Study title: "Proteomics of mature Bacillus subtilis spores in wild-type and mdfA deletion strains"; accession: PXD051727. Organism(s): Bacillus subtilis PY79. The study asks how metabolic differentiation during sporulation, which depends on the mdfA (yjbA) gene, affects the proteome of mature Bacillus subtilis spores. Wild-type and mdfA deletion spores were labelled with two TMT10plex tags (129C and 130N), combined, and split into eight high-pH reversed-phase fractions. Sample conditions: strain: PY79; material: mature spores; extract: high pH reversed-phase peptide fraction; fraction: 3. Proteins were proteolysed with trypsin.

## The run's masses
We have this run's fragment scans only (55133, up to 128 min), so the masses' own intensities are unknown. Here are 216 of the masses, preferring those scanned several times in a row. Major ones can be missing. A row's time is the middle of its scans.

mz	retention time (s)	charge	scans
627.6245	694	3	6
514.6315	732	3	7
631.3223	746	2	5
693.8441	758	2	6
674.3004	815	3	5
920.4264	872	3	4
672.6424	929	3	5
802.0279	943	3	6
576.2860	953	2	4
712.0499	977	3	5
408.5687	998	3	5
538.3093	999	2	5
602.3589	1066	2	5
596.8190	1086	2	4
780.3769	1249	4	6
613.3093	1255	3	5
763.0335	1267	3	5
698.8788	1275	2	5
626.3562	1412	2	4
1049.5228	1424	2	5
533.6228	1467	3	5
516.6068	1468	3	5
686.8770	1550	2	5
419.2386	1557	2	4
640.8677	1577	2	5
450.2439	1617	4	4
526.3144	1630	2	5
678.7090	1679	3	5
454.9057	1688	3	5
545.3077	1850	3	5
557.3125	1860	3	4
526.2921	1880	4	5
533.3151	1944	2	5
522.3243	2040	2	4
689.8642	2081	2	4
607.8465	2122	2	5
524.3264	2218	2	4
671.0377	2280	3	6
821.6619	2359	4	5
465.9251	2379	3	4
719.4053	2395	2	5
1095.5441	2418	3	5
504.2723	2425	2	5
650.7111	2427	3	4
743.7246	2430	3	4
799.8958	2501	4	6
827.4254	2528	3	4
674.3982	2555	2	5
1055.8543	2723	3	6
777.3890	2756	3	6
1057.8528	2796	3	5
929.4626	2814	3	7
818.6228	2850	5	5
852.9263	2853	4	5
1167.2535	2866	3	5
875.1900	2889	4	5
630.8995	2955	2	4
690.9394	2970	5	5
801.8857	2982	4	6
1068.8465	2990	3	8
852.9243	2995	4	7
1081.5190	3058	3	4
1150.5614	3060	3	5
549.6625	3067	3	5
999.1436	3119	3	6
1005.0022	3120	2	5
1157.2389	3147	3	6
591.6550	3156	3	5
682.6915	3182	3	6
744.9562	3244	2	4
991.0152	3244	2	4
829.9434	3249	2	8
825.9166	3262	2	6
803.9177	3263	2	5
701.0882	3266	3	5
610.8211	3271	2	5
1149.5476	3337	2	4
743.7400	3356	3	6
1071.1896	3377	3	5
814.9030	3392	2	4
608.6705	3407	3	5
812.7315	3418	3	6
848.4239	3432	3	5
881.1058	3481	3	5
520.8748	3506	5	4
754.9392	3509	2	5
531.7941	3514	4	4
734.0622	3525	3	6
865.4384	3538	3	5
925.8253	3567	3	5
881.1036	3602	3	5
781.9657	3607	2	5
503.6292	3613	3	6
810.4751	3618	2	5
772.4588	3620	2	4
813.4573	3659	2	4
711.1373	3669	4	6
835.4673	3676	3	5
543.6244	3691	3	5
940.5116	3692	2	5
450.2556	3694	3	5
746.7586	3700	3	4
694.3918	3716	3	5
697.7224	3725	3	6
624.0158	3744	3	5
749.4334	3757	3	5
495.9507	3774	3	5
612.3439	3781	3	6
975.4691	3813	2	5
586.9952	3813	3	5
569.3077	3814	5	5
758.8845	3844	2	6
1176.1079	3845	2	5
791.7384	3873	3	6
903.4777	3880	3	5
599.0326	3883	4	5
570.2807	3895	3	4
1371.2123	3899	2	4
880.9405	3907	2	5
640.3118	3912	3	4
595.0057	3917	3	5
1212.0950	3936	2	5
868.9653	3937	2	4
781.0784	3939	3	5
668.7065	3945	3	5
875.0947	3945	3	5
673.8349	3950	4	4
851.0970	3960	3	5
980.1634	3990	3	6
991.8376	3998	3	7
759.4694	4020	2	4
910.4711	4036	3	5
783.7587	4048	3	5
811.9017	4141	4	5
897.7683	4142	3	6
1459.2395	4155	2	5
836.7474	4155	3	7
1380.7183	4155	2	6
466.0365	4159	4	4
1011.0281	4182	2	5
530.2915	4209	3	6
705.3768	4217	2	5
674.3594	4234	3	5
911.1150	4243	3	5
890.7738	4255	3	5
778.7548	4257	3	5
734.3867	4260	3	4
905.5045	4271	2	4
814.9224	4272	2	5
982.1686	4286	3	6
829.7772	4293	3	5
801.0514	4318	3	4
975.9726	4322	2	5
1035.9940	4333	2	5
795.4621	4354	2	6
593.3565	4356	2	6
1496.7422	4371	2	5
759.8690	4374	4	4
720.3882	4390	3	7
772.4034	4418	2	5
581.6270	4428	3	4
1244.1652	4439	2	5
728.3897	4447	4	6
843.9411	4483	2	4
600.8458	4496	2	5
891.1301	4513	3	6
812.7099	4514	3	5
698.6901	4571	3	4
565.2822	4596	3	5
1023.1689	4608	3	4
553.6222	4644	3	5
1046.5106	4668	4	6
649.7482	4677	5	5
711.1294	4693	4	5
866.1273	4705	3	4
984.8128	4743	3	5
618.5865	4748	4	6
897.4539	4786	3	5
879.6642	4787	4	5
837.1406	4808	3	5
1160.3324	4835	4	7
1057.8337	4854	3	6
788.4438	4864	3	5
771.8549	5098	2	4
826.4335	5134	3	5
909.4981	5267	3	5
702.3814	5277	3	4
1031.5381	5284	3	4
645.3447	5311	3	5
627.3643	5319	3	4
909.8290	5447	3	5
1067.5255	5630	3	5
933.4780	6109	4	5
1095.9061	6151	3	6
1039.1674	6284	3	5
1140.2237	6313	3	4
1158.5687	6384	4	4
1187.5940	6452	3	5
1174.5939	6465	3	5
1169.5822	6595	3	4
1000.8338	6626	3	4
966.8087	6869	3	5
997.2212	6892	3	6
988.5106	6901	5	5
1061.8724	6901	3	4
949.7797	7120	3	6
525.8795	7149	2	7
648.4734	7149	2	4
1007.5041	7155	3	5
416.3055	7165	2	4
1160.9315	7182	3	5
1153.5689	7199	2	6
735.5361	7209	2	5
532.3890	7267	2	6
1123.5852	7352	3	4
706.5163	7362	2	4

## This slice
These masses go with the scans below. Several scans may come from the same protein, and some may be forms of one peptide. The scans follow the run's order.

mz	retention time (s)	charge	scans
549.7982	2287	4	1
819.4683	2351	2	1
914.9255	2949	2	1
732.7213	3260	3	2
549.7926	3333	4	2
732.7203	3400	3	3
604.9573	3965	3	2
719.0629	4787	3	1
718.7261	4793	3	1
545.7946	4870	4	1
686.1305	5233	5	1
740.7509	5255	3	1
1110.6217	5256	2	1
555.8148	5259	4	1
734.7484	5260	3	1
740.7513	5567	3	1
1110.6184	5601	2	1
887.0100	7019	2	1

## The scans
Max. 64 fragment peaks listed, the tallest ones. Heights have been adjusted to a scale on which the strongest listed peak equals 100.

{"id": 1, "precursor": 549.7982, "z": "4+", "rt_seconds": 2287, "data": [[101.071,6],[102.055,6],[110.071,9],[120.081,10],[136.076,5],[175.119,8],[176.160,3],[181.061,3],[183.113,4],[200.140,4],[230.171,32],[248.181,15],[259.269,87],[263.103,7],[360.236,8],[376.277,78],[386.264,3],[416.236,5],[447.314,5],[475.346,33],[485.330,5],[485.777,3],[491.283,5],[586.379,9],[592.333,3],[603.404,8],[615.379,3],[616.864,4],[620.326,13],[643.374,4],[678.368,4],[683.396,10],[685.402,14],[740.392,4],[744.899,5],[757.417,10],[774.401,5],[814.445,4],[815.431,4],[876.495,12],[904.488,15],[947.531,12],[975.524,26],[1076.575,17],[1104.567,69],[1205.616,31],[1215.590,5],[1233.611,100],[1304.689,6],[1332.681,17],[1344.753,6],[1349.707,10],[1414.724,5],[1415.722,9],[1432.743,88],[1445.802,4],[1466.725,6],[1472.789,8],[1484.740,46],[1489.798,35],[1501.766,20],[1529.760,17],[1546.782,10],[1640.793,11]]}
Interpreted peaks: y1 +K(tmt) 376.28, y2 +V 475.35, y3 +Q 603.40, b3 +(tmt)-RQE 643.37, b4 +N 757.42, b5 +F 904.49, b6 +A 975.52, b7 +E 1104.57, b8 +E 1233.61, b9 +V 1332.68, y3-NH3 586.38, y11-CH4SO 1489.80, b4-NH3 740.39, b8-H2O 1215.59, b10-CH4SO 1415.72, b11-CH4SO 1529.76, a3 615.38, a5 876.50, a6 947.53, a7 1076.58, a8 1205.62, a9 1304.69, imm(Q) 101.07, imm(E) 102.06, imm(F) 120.08, cleaved tag 230.17
Top hit: (tmt)-RQENFAEEVM(ox)NQVK(tmt)
Probability: 0.90
Competing matches: nothing close
Source protein: Elongation factor Ts (tsf, P80700)

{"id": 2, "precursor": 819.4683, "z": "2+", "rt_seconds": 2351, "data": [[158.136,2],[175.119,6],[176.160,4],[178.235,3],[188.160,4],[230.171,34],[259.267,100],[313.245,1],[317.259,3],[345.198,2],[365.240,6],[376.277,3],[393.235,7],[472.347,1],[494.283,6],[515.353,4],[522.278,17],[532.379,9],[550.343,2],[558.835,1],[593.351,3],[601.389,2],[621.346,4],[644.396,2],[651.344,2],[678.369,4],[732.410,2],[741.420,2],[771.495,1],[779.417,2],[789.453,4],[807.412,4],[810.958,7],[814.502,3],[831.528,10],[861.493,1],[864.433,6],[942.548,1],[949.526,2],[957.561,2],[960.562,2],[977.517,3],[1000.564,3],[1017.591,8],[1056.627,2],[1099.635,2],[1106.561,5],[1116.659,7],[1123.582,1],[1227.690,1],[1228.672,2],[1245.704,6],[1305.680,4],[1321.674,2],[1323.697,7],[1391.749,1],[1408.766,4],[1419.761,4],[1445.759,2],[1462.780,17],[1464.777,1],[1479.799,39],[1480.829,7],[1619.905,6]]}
Interpreted peaks: y1 +R 175.12, y2 +K(tmt) 532.38, y5 +GIE 831.53, y6 +E 960.56, y7 +G 1017.59, y8 +V 1116.66, y8²⁺ 558.84, y9 +E 1245.70, b1 +(tmt)-Y 393.24, b2 +E 522.28, b3 +V 621.35, b4 +G 678.37, b5 +E 807.41, b6 +G 864.43, b7 +I 977.52, b8 +E 1106.56, b9²⁺ +K(tmt) 732.41, y2-NH3 515.35, y3-NH3 644.40, y5-NH3 814.50, y7-NH3 1000.56, y8-NH3 1099.64, y9-H2O 1227.69, y9-NH3 1228.67, a1 365.24, a2 494.28, a3 593.35, a5 779.42, a7 949.53, prec-NH3²⁺ 810.96, cleaved tag 230.17
Top hit: (tmt)-YEVGEGIEK(tmt)R
Probability: 0.99
Competing matches: nothing close
Source protein: Elongation factor Ts (tsf, P80700)

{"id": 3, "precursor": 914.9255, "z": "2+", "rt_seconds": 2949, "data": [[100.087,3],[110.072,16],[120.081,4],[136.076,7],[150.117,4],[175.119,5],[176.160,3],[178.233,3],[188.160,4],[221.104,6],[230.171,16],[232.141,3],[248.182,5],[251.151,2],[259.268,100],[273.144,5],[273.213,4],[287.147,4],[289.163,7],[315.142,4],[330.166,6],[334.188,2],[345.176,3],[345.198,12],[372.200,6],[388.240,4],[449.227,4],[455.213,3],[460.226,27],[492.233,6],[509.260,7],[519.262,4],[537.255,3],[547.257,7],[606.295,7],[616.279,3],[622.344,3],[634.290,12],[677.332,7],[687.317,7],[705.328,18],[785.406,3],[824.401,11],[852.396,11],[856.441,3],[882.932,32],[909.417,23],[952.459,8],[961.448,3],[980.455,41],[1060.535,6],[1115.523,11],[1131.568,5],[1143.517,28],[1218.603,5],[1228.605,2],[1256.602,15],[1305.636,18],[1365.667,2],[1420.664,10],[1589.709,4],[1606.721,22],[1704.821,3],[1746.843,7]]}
Interpreted peaks: y1 +R 175.12, y2 +G 232.14, y3 +G 289.16, b1 +(tmt)-D 345.20, b2 +D 460.23, b3 +S 547.26, b4 +S 634.29, b5 +A 705.33, b6 +F 852.40, b7 +G 909.42, b8 +A 980.46, b9 +Y 1143.52, b10 +L 1256.60, y4-CH4SO 372.20, y5-CH4SO 509.26, y6-CH4SO 622.34, y7-CH4SO 785.41, y8-CH4SO 856.44, y10-CH4SO 1060.54, y11-CH4SO 1131.57, y12-CH4SO 1218.60, y13-CH4SO 1305.64, y14-CH4SO 1420.66, b4-H2O 616.28, b5-H2O 687.32, a3 519.26, a4 606.30, a5 677.33, a6 824.40, a8 952.46, a9 1115.52, a10 1228.61, prec-CH4SO²⁺ 882.93, imm(H) 110.07, imm(F) 120.08, imm(Y) 136.08, cleaved tag 230.17
Top hit: (tmt)-DDSSAFGAYLHM(ox)GGR
Probability: 0.99
Competing matches: nothing close
Source protein: Elongation factor Ts (tsf, P80700)

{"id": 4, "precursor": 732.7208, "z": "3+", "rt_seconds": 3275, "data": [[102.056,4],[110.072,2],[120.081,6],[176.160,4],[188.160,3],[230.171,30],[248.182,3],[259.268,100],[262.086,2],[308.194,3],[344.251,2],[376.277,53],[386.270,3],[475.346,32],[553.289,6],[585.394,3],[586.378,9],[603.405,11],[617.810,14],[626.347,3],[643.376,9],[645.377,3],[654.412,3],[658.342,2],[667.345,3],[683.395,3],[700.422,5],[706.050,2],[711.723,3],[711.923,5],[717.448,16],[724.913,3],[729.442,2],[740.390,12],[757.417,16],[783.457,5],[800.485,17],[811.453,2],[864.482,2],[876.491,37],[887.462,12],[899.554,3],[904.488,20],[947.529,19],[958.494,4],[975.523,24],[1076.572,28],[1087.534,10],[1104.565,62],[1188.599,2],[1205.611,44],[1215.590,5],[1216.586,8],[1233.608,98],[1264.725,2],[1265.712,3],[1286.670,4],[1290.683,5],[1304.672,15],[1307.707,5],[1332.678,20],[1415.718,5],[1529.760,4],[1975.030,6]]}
Same neutral mass as scan 1, in a different charge state, but 16 min later. The peaks in common include that scan's b5, b6, b7, b8, b9, y1, y2 and y3.
Interpreted peaks: y1 +K(tmt) 376.28, y2 +V 475.35, y3 +Q 603.41, y4 +N 717.45, y5 +M(ox) 864.48, b1 +(tmt)-R 386.27, b3 +QE 643.38, b4 +N 757.42, b5 +F 904.49, b6 +A 975.52, b7 +E 1104.57, b8 +E 1233.61, b9 +V 1332.68, y3-H2O 585.39, y3-NH3 586.38, y4-NH3 700.42, y5-CH4SO 800.49, y6-CH4SO 899.55, b3-NH3 626.35, b4-NH3 740.39, b5-NH3 887.46, b6-NH3 958.49, b7-NH3 1087.53, b8-H2O 1215.59, b8-NH3 1216.59, b10-CH4SO 1415.72, b11-CH4SO 1529.76, a5 876.49, a6 947.53, a7 1076.57, a8 1205.61, M(ox)N internal 262.09, imm(E) 102.06, imm(F) 120.08, cleaved tag 230.17
Top hit: (tmt)-RQENFAEEVM(ox)NQVK(tmt)
Probability: 0.99
Competing matches: nothing close
Source protein: Elongation factor Ts (tsf, P80700)

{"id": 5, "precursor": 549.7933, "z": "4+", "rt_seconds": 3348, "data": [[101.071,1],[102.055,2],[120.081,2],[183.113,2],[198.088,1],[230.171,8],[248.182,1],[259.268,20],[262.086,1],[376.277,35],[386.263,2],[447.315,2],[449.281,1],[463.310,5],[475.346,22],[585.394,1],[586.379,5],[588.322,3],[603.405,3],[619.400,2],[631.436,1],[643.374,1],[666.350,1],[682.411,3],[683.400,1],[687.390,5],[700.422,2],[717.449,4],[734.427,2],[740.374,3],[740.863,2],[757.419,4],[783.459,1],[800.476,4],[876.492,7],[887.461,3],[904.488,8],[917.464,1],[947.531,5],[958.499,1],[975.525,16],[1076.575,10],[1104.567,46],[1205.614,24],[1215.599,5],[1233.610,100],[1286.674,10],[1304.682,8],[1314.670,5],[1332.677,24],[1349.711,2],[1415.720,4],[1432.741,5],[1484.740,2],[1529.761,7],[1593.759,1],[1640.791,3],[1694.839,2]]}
Same neutral mass as scan 4, at another charge. Shared peaks include that scan's b6, b7, b8, b9, y1, y2, y3 and y4.
Interpreted peaks: y1 +K(tmt) 376.28, y2 +V 475.35, y3 +Q 603.41, y4 +N 717.45, b3 +(tmt)-RQE 643.37, b4 +N 757.42, b5 +F 904.49, b6 +A 975.53, b7 +E 1104.57, b8 +E 1233.61, b9 +V 1332.68, b11 +M(ox)N 1593.76, y3-H2O 585.39, y3-NH3 586.38, y4-NH3 700.42, b5-NH3 887.46, b6-NH3 958.50, b8-H2O 1215.60, b9-H2O 1314.67, b10-CH4SO 1415.72, b11-CH4SO 1529.76, a5 876.49, a6 947.53, a7 1076.58, a8 1205.61, a9 1304.68, M(ox)N internal 262.09, imm(Q) 101.07, imm(E) 102.06, imm(F) 120.08, cleaved tag 230.17
Top hit: (tmt)-RQENFAEEVM(ox)NQVK(tmt)
Probability: 0.99
Competing matches: nothing close
Source protein: Elongation factor Ts (tsf, P80700)

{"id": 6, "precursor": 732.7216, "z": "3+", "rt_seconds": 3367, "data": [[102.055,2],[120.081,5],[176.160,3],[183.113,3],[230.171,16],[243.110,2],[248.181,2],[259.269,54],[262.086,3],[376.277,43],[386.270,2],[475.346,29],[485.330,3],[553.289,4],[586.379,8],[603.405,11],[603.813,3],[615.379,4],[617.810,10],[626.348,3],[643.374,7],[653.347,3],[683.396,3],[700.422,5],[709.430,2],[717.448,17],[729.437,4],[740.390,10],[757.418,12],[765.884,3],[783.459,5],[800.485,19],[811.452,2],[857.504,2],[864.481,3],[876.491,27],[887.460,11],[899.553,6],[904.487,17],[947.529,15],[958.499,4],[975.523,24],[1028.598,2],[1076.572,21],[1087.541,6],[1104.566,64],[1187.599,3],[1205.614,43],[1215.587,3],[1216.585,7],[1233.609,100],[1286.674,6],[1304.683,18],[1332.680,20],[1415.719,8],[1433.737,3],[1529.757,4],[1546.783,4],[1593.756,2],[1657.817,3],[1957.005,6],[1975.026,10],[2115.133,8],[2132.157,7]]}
The same neutral mass as scan 5, in a different charge state and at about the same time. Recurring here: scan 5's b7, b8, b9, b11, y1, y2, y3 and y4.
Interpreted peaks: y1 +K(tmt) 376.28, y2 +V 475.35, y3 +Q 603.41, y4 +N 717.45, y5 +M(ox) 864.48, b1 +(tmt)-R 386.27, b3 +QE 643.37, b4 +N 757.42, b5 +F 904.49, b6 +A 975.52, b7 +E 1104.57, b8 +E 1233.61, b9 +V 1332.68, b11 +M(ox)N 1593.76, y3-NH3 586.38, y4-NH3 700.42, y5-CH4SO 800.49, y6-CH4SO 899.55, y7-CH4SO 1028.60, b3-NH3 626.35, b4-NH3 740.39, b5-NH3 887.46, b6-NH3 958.50, b7-NH3 1087.54, b8-NH3 1216.59, b10-CH4SO 1415.72, b11-CH4SO 1529.76, b12-CH4SO 1657.82, a3 615.38, a5 876.49, a6 947.53, a7 1076.57, a8 1205.61, a9 1304.68, NQ internal 243.11, M(ox)N internal 262.09, imm(E) 102.06, imm(F) 120.08, cleaved tag 230.17
Top hit: (tmt)-RQENFAEEVM(ox)NQVK(tmt)
Probability: 0.99
Competing matches: nothing close
Source protein: Elongation factor Ts (tsf, P80700)

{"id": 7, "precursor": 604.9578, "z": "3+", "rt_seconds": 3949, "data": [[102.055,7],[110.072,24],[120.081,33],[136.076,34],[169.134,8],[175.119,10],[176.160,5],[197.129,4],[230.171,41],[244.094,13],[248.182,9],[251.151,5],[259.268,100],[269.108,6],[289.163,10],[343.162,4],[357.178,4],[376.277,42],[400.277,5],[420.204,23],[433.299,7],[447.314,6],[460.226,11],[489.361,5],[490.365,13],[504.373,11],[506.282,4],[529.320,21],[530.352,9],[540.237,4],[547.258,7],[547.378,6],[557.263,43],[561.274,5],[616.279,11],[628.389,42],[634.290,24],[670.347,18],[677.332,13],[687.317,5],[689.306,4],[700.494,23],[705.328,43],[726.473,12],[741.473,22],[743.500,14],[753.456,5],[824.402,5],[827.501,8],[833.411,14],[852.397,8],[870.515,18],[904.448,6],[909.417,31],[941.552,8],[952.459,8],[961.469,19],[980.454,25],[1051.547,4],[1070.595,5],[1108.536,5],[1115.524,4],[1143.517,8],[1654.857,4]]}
Relative to scan 3, the neutral mass is about 15.98 Da lighter. The peaks in common include that scan's b4, b5, b6, b7, b8, b9, y1 and y3.
Interpreted peaks: y1 +R 175.12, y3 +GG 289.16, y4 +M 420.20, y5 +H 557.26, y6 +L 670.35, y7 +Y 833.41, y8 +A 904.45, y9 +G 961.47, y10 +F 1108.54, b2 +(tmt)-DD 460.23, b3 +S 547.26, b4 +S 634.29, b5 +A 705.33, b6 +F 852.40, b7 +G 909.42, b8 +A 980.45, b9 +Y 1143.52, y5-NH3 540.24, b4-H2O 616.28, b5-H2O 687.32, a5 677.33, a6 824.40, a8 952.46, a9 1115.52, LH internal 251.15, HM internal 269.11, imm(H) 110.07, imm(F) 120.08, imm(Y) 136.08, cleaved tag 230.17
Top hit: (tmt)-DDSSAFGAYLHMGGR
Probability: 0.99
Competing matches: nothing close
Source protein: Elongation factor Ts (tsf, P80700)

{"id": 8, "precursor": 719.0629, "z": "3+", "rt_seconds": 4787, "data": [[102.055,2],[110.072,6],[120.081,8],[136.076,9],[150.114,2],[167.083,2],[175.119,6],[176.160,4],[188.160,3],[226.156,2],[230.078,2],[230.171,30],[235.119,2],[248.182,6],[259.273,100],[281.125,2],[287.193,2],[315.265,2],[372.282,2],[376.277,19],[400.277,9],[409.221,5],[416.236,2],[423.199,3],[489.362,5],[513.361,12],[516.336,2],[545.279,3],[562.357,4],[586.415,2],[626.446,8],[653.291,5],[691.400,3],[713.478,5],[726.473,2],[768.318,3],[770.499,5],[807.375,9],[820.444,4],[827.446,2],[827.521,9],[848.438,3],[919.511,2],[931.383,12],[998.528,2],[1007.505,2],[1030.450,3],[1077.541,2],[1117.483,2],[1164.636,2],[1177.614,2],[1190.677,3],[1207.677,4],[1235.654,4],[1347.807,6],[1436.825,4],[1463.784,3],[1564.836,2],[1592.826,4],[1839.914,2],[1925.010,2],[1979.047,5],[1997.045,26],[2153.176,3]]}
Interpreted peaks: y1 +K(tmt) 376.28, y2 +W 562.36, y3 +E 691.40, y4 +E 820.44, y5 +V 919.51, y7 +K(tmt)A 1347.81, b1 +(tmt)-G 287.19, b2 +E 416.24, b3 +E 545.28, b5 +FD 807.38, b6 +K(tmt) 1164.64, b9 +AVE 1463.78, b10 +E 1592.83, a10 1564.84, imm(E) 102.06, imm(F) 120.08, cleaved tag 230.17
Top hit: (tmt)-GEEFDK(tmt)AVEEWK(tmt) isolated at M+1
Probability: 0.99
Competing matches: nothing close
Source protein: 3-isopropylmalate dehydratase large subunit (leuC, P80858)

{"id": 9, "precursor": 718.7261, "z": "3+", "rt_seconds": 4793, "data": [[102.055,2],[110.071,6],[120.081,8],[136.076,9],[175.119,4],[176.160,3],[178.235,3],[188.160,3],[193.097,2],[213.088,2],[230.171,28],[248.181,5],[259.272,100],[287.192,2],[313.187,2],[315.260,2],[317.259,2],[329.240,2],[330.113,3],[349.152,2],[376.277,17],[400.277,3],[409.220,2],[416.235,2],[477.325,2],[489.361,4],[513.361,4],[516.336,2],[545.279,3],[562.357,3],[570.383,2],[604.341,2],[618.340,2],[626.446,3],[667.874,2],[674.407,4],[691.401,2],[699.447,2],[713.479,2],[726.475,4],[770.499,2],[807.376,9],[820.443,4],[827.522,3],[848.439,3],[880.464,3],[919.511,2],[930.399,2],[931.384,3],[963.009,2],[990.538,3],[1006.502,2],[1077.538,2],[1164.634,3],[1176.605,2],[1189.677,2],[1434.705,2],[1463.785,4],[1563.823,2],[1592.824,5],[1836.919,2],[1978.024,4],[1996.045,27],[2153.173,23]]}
Interpreted peaks: y1 +K(tmt) 376.28, y2 +W 562.36, y3 +E 691.40, y4 +E 820.44, y5 +V 919.51, y7²⁺ +K(tmt)A 674.41, b1 +(tmt)-G 287.19, b2 +E 416.24, b3 +E 545.28, b5 +FD 807.38, b6 +K(tmt) 1164.63, b7²⁺ +A 618.34, b8²⁺ +V 667.87, b9 +E 1463.79, b10 +E 1592.82, imm(E) 102.06, imm(F) 120.08, cleaved tag 230.17
Top hit: (tmt)-GEEFDK(tmt)AVEEWK(tmt)
Probability: 0.99
Competing matches: nothing close
Source protein: 3-isopropylmalate dehydratase large subunit (leuC, P80858)

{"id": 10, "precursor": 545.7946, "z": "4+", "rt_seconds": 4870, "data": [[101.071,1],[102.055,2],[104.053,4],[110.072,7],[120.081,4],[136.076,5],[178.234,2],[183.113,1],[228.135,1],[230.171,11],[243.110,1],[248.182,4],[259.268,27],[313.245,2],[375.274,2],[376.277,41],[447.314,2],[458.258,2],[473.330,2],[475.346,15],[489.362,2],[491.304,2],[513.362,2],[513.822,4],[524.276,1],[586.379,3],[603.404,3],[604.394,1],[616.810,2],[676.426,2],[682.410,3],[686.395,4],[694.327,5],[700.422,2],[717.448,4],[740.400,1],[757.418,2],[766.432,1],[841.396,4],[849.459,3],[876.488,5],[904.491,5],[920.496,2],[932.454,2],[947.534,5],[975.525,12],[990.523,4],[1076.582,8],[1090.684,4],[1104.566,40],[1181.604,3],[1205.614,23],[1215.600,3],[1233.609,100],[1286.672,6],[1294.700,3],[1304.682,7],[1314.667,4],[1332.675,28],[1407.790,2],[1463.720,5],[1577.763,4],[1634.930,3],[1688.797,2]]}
Compared with scan 4, the neutral mass is about 15.99 Da lighter. Shared peaks include scan 4's b6, b7, b8, b9, y1, y2, y3 and y4.
Interpreted peaks: y1 +K(tmt) 376.28, y2 +V 475.35, y3 +Q 603.40, y4 +N 717.45, b4 757.42, b5 +F 904.49, b6 +A 975.53, b7 +E 1104.57, b8 +E 1233.61, b9 +V 1332.68, b10 +M 1463.72, b11 +N 1577.76, y3-NH3 586.38, y4-NH3 700.42, b8-H2O 1215.60, b9-H2O 1314.67, b12-NH3 1688.80, a5 876.49, a6 947.53, a8 1205.61, a9 1304.68, QV internal 228.14, NQ internal 243.11, imm(Q) 101.07, imm(E) 102.06, imm(M) 104.05, imm(F) 120.08, cleaved tag 230.17
Top hit: (tmt)-RQENFAEEVMNQVK(tmt)
Probability: 0.99
Competing matches: nothing close
Source protein: Elongation factor Ts (tsf, P80700)

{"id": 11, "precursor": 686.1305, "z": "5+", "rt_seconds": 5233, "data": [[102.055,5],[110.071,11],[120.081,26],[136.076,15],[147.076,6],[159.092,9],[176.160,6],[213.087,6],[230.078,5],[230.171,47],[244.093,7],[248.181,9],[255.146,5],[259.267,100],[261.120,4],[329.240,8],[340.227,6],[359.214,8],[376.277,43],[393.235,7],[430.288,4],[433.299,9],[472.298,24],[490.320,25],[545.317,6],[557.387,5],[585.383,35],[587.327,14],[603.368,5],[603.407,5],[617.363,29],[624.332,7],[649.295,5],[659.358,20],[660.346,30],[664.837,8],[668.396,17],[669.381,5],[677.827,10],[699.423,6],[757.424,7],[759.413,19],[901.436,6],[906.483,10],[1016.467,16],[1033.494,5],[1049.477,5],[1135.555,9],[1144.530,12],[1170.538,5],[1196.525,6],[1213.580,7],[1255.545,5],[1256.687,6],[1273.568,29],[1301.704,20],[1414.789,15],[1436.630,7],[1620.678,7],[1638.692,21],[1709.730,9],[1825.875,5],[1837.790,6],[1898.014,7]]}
Interpreted peaks: no assignments
Top hit: no reliable match

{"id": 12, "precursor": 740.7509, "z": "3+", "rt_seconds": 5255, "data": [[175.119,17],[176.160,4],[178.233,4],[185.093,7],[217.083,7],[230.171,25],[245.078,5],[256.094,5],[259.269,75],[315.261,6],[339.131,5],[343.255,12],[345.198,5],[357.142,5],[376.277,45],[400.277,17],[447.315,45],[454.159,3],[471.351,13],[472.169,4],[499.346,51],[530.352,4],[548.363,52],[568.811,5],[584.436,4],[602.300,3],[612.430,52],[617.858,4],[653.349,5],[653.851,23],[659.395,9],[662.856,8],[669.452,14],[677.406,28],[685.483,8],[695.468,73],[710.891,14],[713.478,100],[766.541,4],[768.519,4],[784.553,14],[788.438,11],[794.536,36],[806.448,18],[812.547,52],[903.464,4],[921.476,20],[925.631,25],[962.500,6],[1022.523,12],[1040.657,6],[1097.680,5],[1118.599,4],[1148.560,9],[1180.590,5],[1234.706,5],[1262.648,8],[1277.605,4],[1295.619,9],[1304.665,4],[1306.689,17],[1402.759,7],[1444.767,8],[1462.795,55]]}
Interpreted peaks: y1 +K(tmt) 376.28, y2 +A 447.32, y3 +T 548.36, y4 +E 677.41, y5 +E 806.45, y6 +D 921.48, y7 +T 1022.52, y9 +GT 1180.59, y10 +N(deam) 1295.62, b1 +(tmt)-I 343.26, b2 +G 400.28, b3 +V 499.35, b4 +L 612.43, b5 +T 713.48, b6 +V 812.55, b7 +L 925.63, b8 +N(deam) 1040.66, b9 +G 1097.68, y3-H2O 530.35, y4-H2O 659.40, y5-H2O 788.44, y6-H2O 903.46, y10-H2O 1277.61, b5-H2O 695.47, b6-H2O 794.54, a1 315.26, a3 471.35, a4 584.44, a5 685.48, a6 784.55, TD internal 217.08, DE internal 245.08, cleaved tag 230.17
Top hit: (tmt)-IGVLTVLN(deam)GTTDEETAK(tmt)
Probability: 0.99
Competing matches: nothing close
Source protein: Elongation factor Ts (tsf, P80700)

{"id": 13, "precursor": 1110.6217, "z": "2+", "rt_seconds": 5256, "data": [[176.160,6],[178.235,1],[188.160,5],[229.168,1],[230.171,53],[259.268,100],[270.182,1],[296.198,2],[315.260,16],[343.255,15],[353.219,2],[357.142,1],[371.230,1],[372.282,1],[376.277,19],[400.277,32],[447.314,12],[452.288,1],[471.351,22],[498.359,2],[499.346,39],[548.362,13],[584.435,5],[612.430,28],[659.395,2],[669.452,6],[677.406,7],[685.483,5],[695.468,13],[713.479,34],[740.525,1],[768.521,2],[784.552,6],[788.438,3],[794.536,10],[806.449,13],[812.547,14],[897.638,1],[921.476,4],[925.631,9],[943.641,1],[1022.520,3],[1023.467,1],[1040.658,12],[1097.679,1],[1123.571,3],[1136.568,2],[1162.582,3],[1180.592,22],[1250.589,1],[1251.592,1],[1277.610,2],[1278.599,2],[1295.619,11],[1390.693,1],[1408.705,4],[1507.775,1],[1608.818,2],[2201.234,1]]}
The same neutral mass as scan 12, in a different charge state and at about the same time. Shared peaks include that scan's y2, y3, y4, y5, y6, y7, y9 and y10.
Interpreted peaks: y1 +K(tmt) 376.28, y2 +A 447.31, y3 +T 548.36, y4 +E 677.41, y5 +E 806.45, y6 +D 921.48, y7 +T 1022.52, y8 +T 1123.57, y9 +G 1180.59, y10 +N(deam) 1295.62, y11 +L 1408.71, y12 +V 1507.78, y13 +T 1608.82, b1 +(tmt)-I 343.26, b2 +G 400.28, b3 +V 499.35, b4 +L 612.43, b5 +T 713.48, b6 +V 812.55, b7 +L 925.63, b8 +N(deam) 1040.66, b9 +G 1097.68, y4-H2O 659.40, y5-H2O 788.44, y9-H2O 1162.58, y10-H2O 1277.61, y10-NH3 1278.60, y11-H2O 1390.69, b5-H2O 695.47, b6-H2O 794.54, a1 315.26, a2 372.28, a3 471.35, a4 584.44, a5 685.48, a6 784.55, a7 897.64, GVL internal 270.18, GVLT internal 371.23, cleaved tag 230.17
Top hit: (tmt)-IGVLTVLN(deam)GTTDEETAK(tmt)
Probability: 0.99
Competing matches: nothing close
Source protein: Elongation factor Ts (tsf, P80700)

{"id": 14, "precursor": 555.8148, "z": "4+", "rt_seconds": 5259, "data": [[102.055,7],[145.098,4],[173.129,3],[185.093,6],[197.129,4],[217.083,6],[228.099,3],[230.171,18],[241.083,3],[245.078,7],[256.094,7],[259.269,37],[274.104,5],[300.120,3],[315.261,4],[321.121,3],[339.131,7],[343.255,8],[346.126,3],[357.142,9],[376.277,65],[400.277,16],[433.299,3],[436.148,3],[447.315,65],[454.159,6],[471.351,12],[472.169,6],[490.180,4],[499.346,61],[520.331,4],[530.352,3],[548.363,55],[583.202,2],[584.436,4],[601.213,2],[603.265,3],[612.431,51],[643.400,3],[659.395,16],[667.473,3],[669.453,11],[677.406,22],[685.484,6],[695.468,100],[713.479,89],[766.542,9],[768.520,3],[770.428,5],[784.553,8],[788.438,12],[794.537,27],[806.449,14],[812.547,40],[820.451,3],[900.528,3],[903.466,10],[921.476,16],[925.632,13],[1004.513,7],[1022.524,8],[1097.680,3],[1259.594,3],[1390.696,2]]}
The same neutral mass as scan 12, in a different charge state and at about the same time. The peaks in common include that scan's b9, y1, y2, y3, y4, y5, y6 and y7.
Interpreted peaks: y1 +K(tmt) 376.28, y2 +A 447.32, y3 +T 548.36, y4 +E 677.41, y5 +E 806.45, y6 +D 921.48, y7 +T 1022.52, b1 +(tmt)-I 343.26, b2 +G 400.28, b3 +V 499.35, b4 +L 612.43, b5 +T 713.48, b6 +V 812.55, b7 +L 925.63, b9 +N(deam)G 1097.68, y3-H2O 530.35, y4-H2O 659.40, y5-H2O 788.44, y6-H2O 903.47, y7-H2O 1004.51, y11-H2O 1390.70, b5-H2O 695.47, b6-H2O 794.54, a1 315.26, a3 471.35, a4 584.44, a5 685.48, a6 784.55, TD internal 217.08, DE internal 245.08, N(deam)GT-H2O internal 256.09, N(deam)GT internal 274.10, TDE internal 346.13, imm(E) 102.06, cleaved tag 230.17
Top hit: (tmt)-IGVLTVLN(deam)GTTDEETAK(tmt)
Probability: 0.95
Competing matches: nothing close
Source protein: Elongation factor Ts (tsf, P80700)

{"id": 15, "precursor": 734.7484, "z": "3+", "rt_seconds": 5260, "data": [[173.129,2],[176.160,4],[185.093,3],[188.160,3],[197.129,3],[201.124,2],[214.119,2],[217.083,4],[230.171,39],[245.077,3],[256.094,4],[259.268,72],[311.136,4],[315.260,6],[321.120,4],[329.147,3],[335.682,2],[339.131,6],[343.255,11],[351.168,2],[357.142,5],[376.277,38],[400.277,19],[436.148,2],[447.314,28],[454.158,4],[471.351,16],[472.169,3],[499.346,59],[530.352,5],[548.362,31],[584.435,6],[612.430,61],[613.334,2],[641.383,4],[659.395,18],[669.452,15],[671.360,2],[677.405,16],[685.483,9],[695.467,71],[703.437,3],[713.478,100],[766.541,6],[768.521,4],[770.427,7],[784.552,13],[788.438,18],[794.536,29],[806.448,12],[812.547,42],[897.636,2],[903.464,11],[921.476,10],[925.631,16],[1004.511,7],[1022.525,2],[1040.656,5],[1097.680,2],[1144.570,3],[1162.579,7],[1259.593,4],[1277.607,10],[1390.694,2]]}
Relative to scan 13, the neutral mass is about 18.01 Da lighter. Shared peaks include that scan's b7, y1, y2, y3, y4, y5, y6 and y7. Shifted by that mass: that scan's y10 to 1277.61, y11 to 1390.69.
Interpreted peaks: y1 +K(tmt) 376.28, y2 +A 447.31, y3 +T 548.36, y4 +E 677.41, y5 +E 806.45, y6 +D 921.48, y7 +T 1022.53, y10 +N(-nh3)GT 1277.61, y11 +L 1390.69, b1 +(tmt)-I 343.26, b2 +G 400.28, b3 +V 499.35, b4 +L 612.43, b5 +T 713.48, b6 +V 812.55, b7 +L 925.63, y3-H2O 530.35, y4-H2O 659.40, y5-H2O 788.44, y6-H2O 903.46, y7-H2O 1004.51, y9-H2O 1162.58, y10-H2O 1259.59, b5-H2O 695.47, b6-H2O 794.54, a1 315.26, a3 471.35, a4 584.44, a5 685.48, a6 784.55, a7 897.64, TV-CO internal 173.13, TV internal 201.12, TD internal 217.08, DE internal 245.08, N(-nh3)GT internal 256.09, N(-nh3)GTT internal 357.14, cleaved tag 230.17
Top hit: (tmt)-IGVLTVLN(-nh3)GTTDEETAK(tmt)
Probability: 0.75
Competing matches: nothing close
Source protein: Elongation factor Ts (tsf, P80700), if the peptide is right

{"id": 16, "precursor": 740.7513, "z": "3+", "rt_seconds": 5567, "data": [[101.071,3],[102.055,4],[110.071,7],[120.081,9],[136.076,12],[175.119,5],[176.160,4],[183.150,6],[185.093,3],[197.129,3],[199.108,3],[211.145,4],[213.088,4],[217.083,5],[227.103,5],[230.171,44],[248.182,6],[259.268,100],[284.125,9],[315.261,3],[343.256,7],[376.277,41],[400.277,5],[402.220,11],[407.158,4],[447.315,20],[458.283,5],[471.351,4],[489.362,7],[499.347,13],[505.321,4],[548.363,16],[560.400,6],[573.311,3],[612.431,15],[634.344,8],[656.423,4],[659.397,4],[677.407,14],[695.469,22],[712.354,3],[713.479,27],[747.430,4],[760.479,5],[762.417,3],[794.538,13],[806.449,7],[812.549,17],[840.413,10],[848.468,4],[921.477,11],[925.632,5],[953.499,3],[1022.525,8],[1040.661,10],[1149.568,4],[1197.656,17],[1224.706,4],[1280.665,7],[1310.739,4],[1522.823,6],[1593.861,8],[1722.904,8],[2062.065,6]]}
The same precursor as scan 12, but 5 min later. Shared peaks include that scan's b8, y1, y2, y3, y4, y5, y6 and y7.
Interpreted peaks: y1 +K(tmt) 376.28, y2 +A 447.32, y3 +T 548.36, y4 +E 677.41, y5 +E 806.45, y6 +D 921.48, y7 +T 1022.53, b1 +(tmt)-I 343.26, b2 +G 400.28, b3 +V 499.35, b4 +L 612.43, b5 +T 713.48, b6 +V 812.55, b7 +L 925.63, b8 +N(deam) 1040.66, y4-H2O 659.40, b5-H2O 695.47, b6-H2O 794.54, a1 315.26, a3 471.35, TD internal 217.08, imm(E) 102.06, cleaved tag 230.17
Top hit: (tmt)-IGVLTVLN(deam)GTTDEETAK(tmt)
Probability: 0.90
Competing matches: nothing close
Source protein: Elongation factor Ts (tsf, P80700)

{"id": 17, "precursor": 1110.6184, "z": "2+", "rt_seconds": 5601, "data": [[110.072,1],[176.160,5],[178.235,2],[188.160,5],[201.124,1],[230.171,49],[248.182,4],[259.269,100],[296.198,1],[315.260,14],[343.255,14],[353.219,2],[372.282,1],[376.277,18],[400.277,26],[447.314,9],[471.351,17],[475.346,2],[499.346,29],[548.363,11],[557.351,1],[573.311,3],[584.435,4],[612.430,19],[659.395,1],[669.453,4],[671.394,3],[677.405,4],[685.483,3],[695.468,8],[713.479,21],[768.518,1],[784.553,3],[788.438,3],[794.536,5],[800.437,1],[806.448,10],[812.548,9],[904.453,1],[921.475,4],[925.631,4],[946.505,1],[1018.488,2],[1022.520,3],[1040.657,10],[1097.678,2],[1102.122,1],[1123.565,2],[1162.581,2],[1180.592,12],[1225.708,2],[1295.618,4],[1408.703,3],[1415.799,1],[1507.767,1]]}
The same precursor as scan 13, but 6 min later. Recurring here: scan 13's y5, y6, y7, y8, y9, y10, y11 and y12.
Interpreted peaks: y1 +K(tmt) 376.28, y2 +A 447.31, y3 +T 548.36, y4 +E 677.41, y5 +E 806.45, y6 +D 921.48, y7 +T 1022.52, y8 +T 1123.57, y9 +G 1180.59, y10 +N(deam) 1295.62, y11 +L 1408.70, y12 +V 1507.77, b1 +(tmt)-I 343.26, b2 +G 400.28, b3 +V 499.35, b4 +L 612.43, b5 +T 713.48, b6 +V 812.55, b7 +L 925.63, b8 +N(deam) 1040.66, b9 +G 1097.68, y4-H2O 659.40, y5-H2O 788.44, y6-NH3 904.45, y9-H2O 1162.58, b5-H2O 695.47, b6-H2O 794.54, a1 315.26, a2 372.28, a3 471.35, a4 584.44, a5 685.48, a6 784.55, prec-NH3²⁺ 1102.12, TV internal 201.12, cleaved tag 230.17
Top hit: (tmt)-IGVLTVLN(deam)GTTDEETAK(tmt)
Probability: 0.99
Competing matches: nothing close
Source protein: Elongation factor Ts (tsf, P80700)

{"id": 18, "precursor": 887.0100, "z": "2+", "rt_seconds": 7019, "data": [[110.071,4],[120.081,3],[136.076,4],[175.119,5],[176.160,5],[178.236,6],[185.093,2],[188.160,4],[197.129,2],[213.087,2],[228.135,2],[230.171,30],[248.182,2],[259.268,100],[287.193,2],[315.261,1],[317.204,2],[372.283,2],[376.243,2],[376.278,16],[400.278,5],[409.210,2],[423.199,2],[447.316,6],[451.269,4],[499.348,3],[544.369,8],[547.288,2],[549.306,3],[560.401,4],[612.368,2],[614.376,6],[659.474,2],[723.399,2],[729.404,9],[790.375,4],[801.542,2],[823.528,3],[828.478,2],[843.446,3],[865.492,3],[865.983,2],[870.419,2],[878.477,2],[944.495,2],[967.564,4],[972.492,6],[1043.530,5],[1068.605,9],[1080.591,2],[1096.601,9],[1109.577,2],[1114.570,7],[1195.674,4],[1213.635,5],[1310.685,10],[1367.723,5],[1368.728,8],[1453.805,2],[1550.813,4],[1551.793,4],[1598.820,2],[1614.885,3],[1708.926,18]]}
Interpreted peaks: y1 +K(tmt) 376.28, y2 +A 447.32, y3 +I 560.40, y4 +V 659.47, y6 +AA 801.54, b1 +(tmt)-G 287.19, b2 +L 400.28, b3 +V 499.35, b4 +D 614.38, b5 +D 729.40, b6 +N 843.45, b7 +E 972.49, b8 +A 1043.53, b9 +A 1114.57, b10 +V 1213.64, a2 372.28, a7 944.50, cleaved tag 230.17
Top hit: (tmt)-GLVDDNEAAVIAK(tmt)
Probability: 0.99
Competing matches: nothing close
Source protein: Cytochrome c-551 (cccB, O34594)

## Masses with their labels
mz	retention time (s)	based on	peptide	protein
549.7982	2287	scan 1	(tmt)-RQENFAEEVM(ox)NQVK(tmt)	tsf
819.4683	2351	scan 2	(tmt)-YEVGEGIEK(tmt)R	tsf
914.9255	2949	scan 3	(tmt)-DDSSAFGAYLHM(ox)GGR	tsf
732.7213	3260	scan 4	(tmt)-RQENFAEEVM(ox)NQVK(tmt)	tsf
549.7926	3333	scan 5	(tmt)-RQENFAEEVM(ox)NQVK(tmt)	tsf
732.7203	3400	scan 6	(tmt)-RQENFAEEVM(ox)NQVK(tmt)	tsf
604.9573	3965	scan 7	(tmt)-DDSSAFGAYLHMGGR	tsf
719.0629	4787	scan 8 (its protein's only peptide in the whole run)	(tmt)-GEEFDK(tmt)AVEEWK(tmt) isolated at M+1	leuC (rests on one peptide)
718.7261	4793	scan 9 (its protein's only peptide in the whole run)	(tmt)-GEEFDK(tmt)AVEEWK(tmt)	leuC (rests on one peptide)
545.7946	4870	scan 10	(tmt)-RQENFAEEVMNQVK(tmt)	tsf
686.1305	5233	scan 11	unassigned	-
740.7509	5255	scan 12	(tmt)-IGVLTVLN(deam)GTTDEETAK(tmt)	tsf
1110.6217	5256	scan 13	(tmt)-IGVLTVLN(deam)GTTDEETAK(tmt)	tsf
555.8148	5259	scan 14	(tmt)-IGVLTVLN(deam)GTTDEETAK(tmt)	tsf
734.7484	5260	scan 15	(tmt)-IGVLTVLN(-nh3)GTTDEETAK(tmt) (uncertain)	tsf, if the peptide is right
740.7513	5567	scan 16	(tmt)-IGVLTVLN(deam)GTTDEETAK(tmt)	tsf
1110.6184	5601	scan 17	(tmt)-IGVLTVLN(deam)GTTDEETAK(tmt)	tsf
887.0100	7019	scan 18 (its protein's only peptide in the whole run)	(tmt)-GLVDDNEAAVIAK(tmt)	cccB (rests on one peptide)

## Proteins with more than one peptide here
- Scans 1, 2, 3, 4, 5, 6, 7, 10, 12, 13, 14, 16 and 17: 4 peptides of Elongation factor Ts (tsf, P80700). These scans cover residues 147-178 and 270-292 of its 293 residues. Scan 15 may belong here too.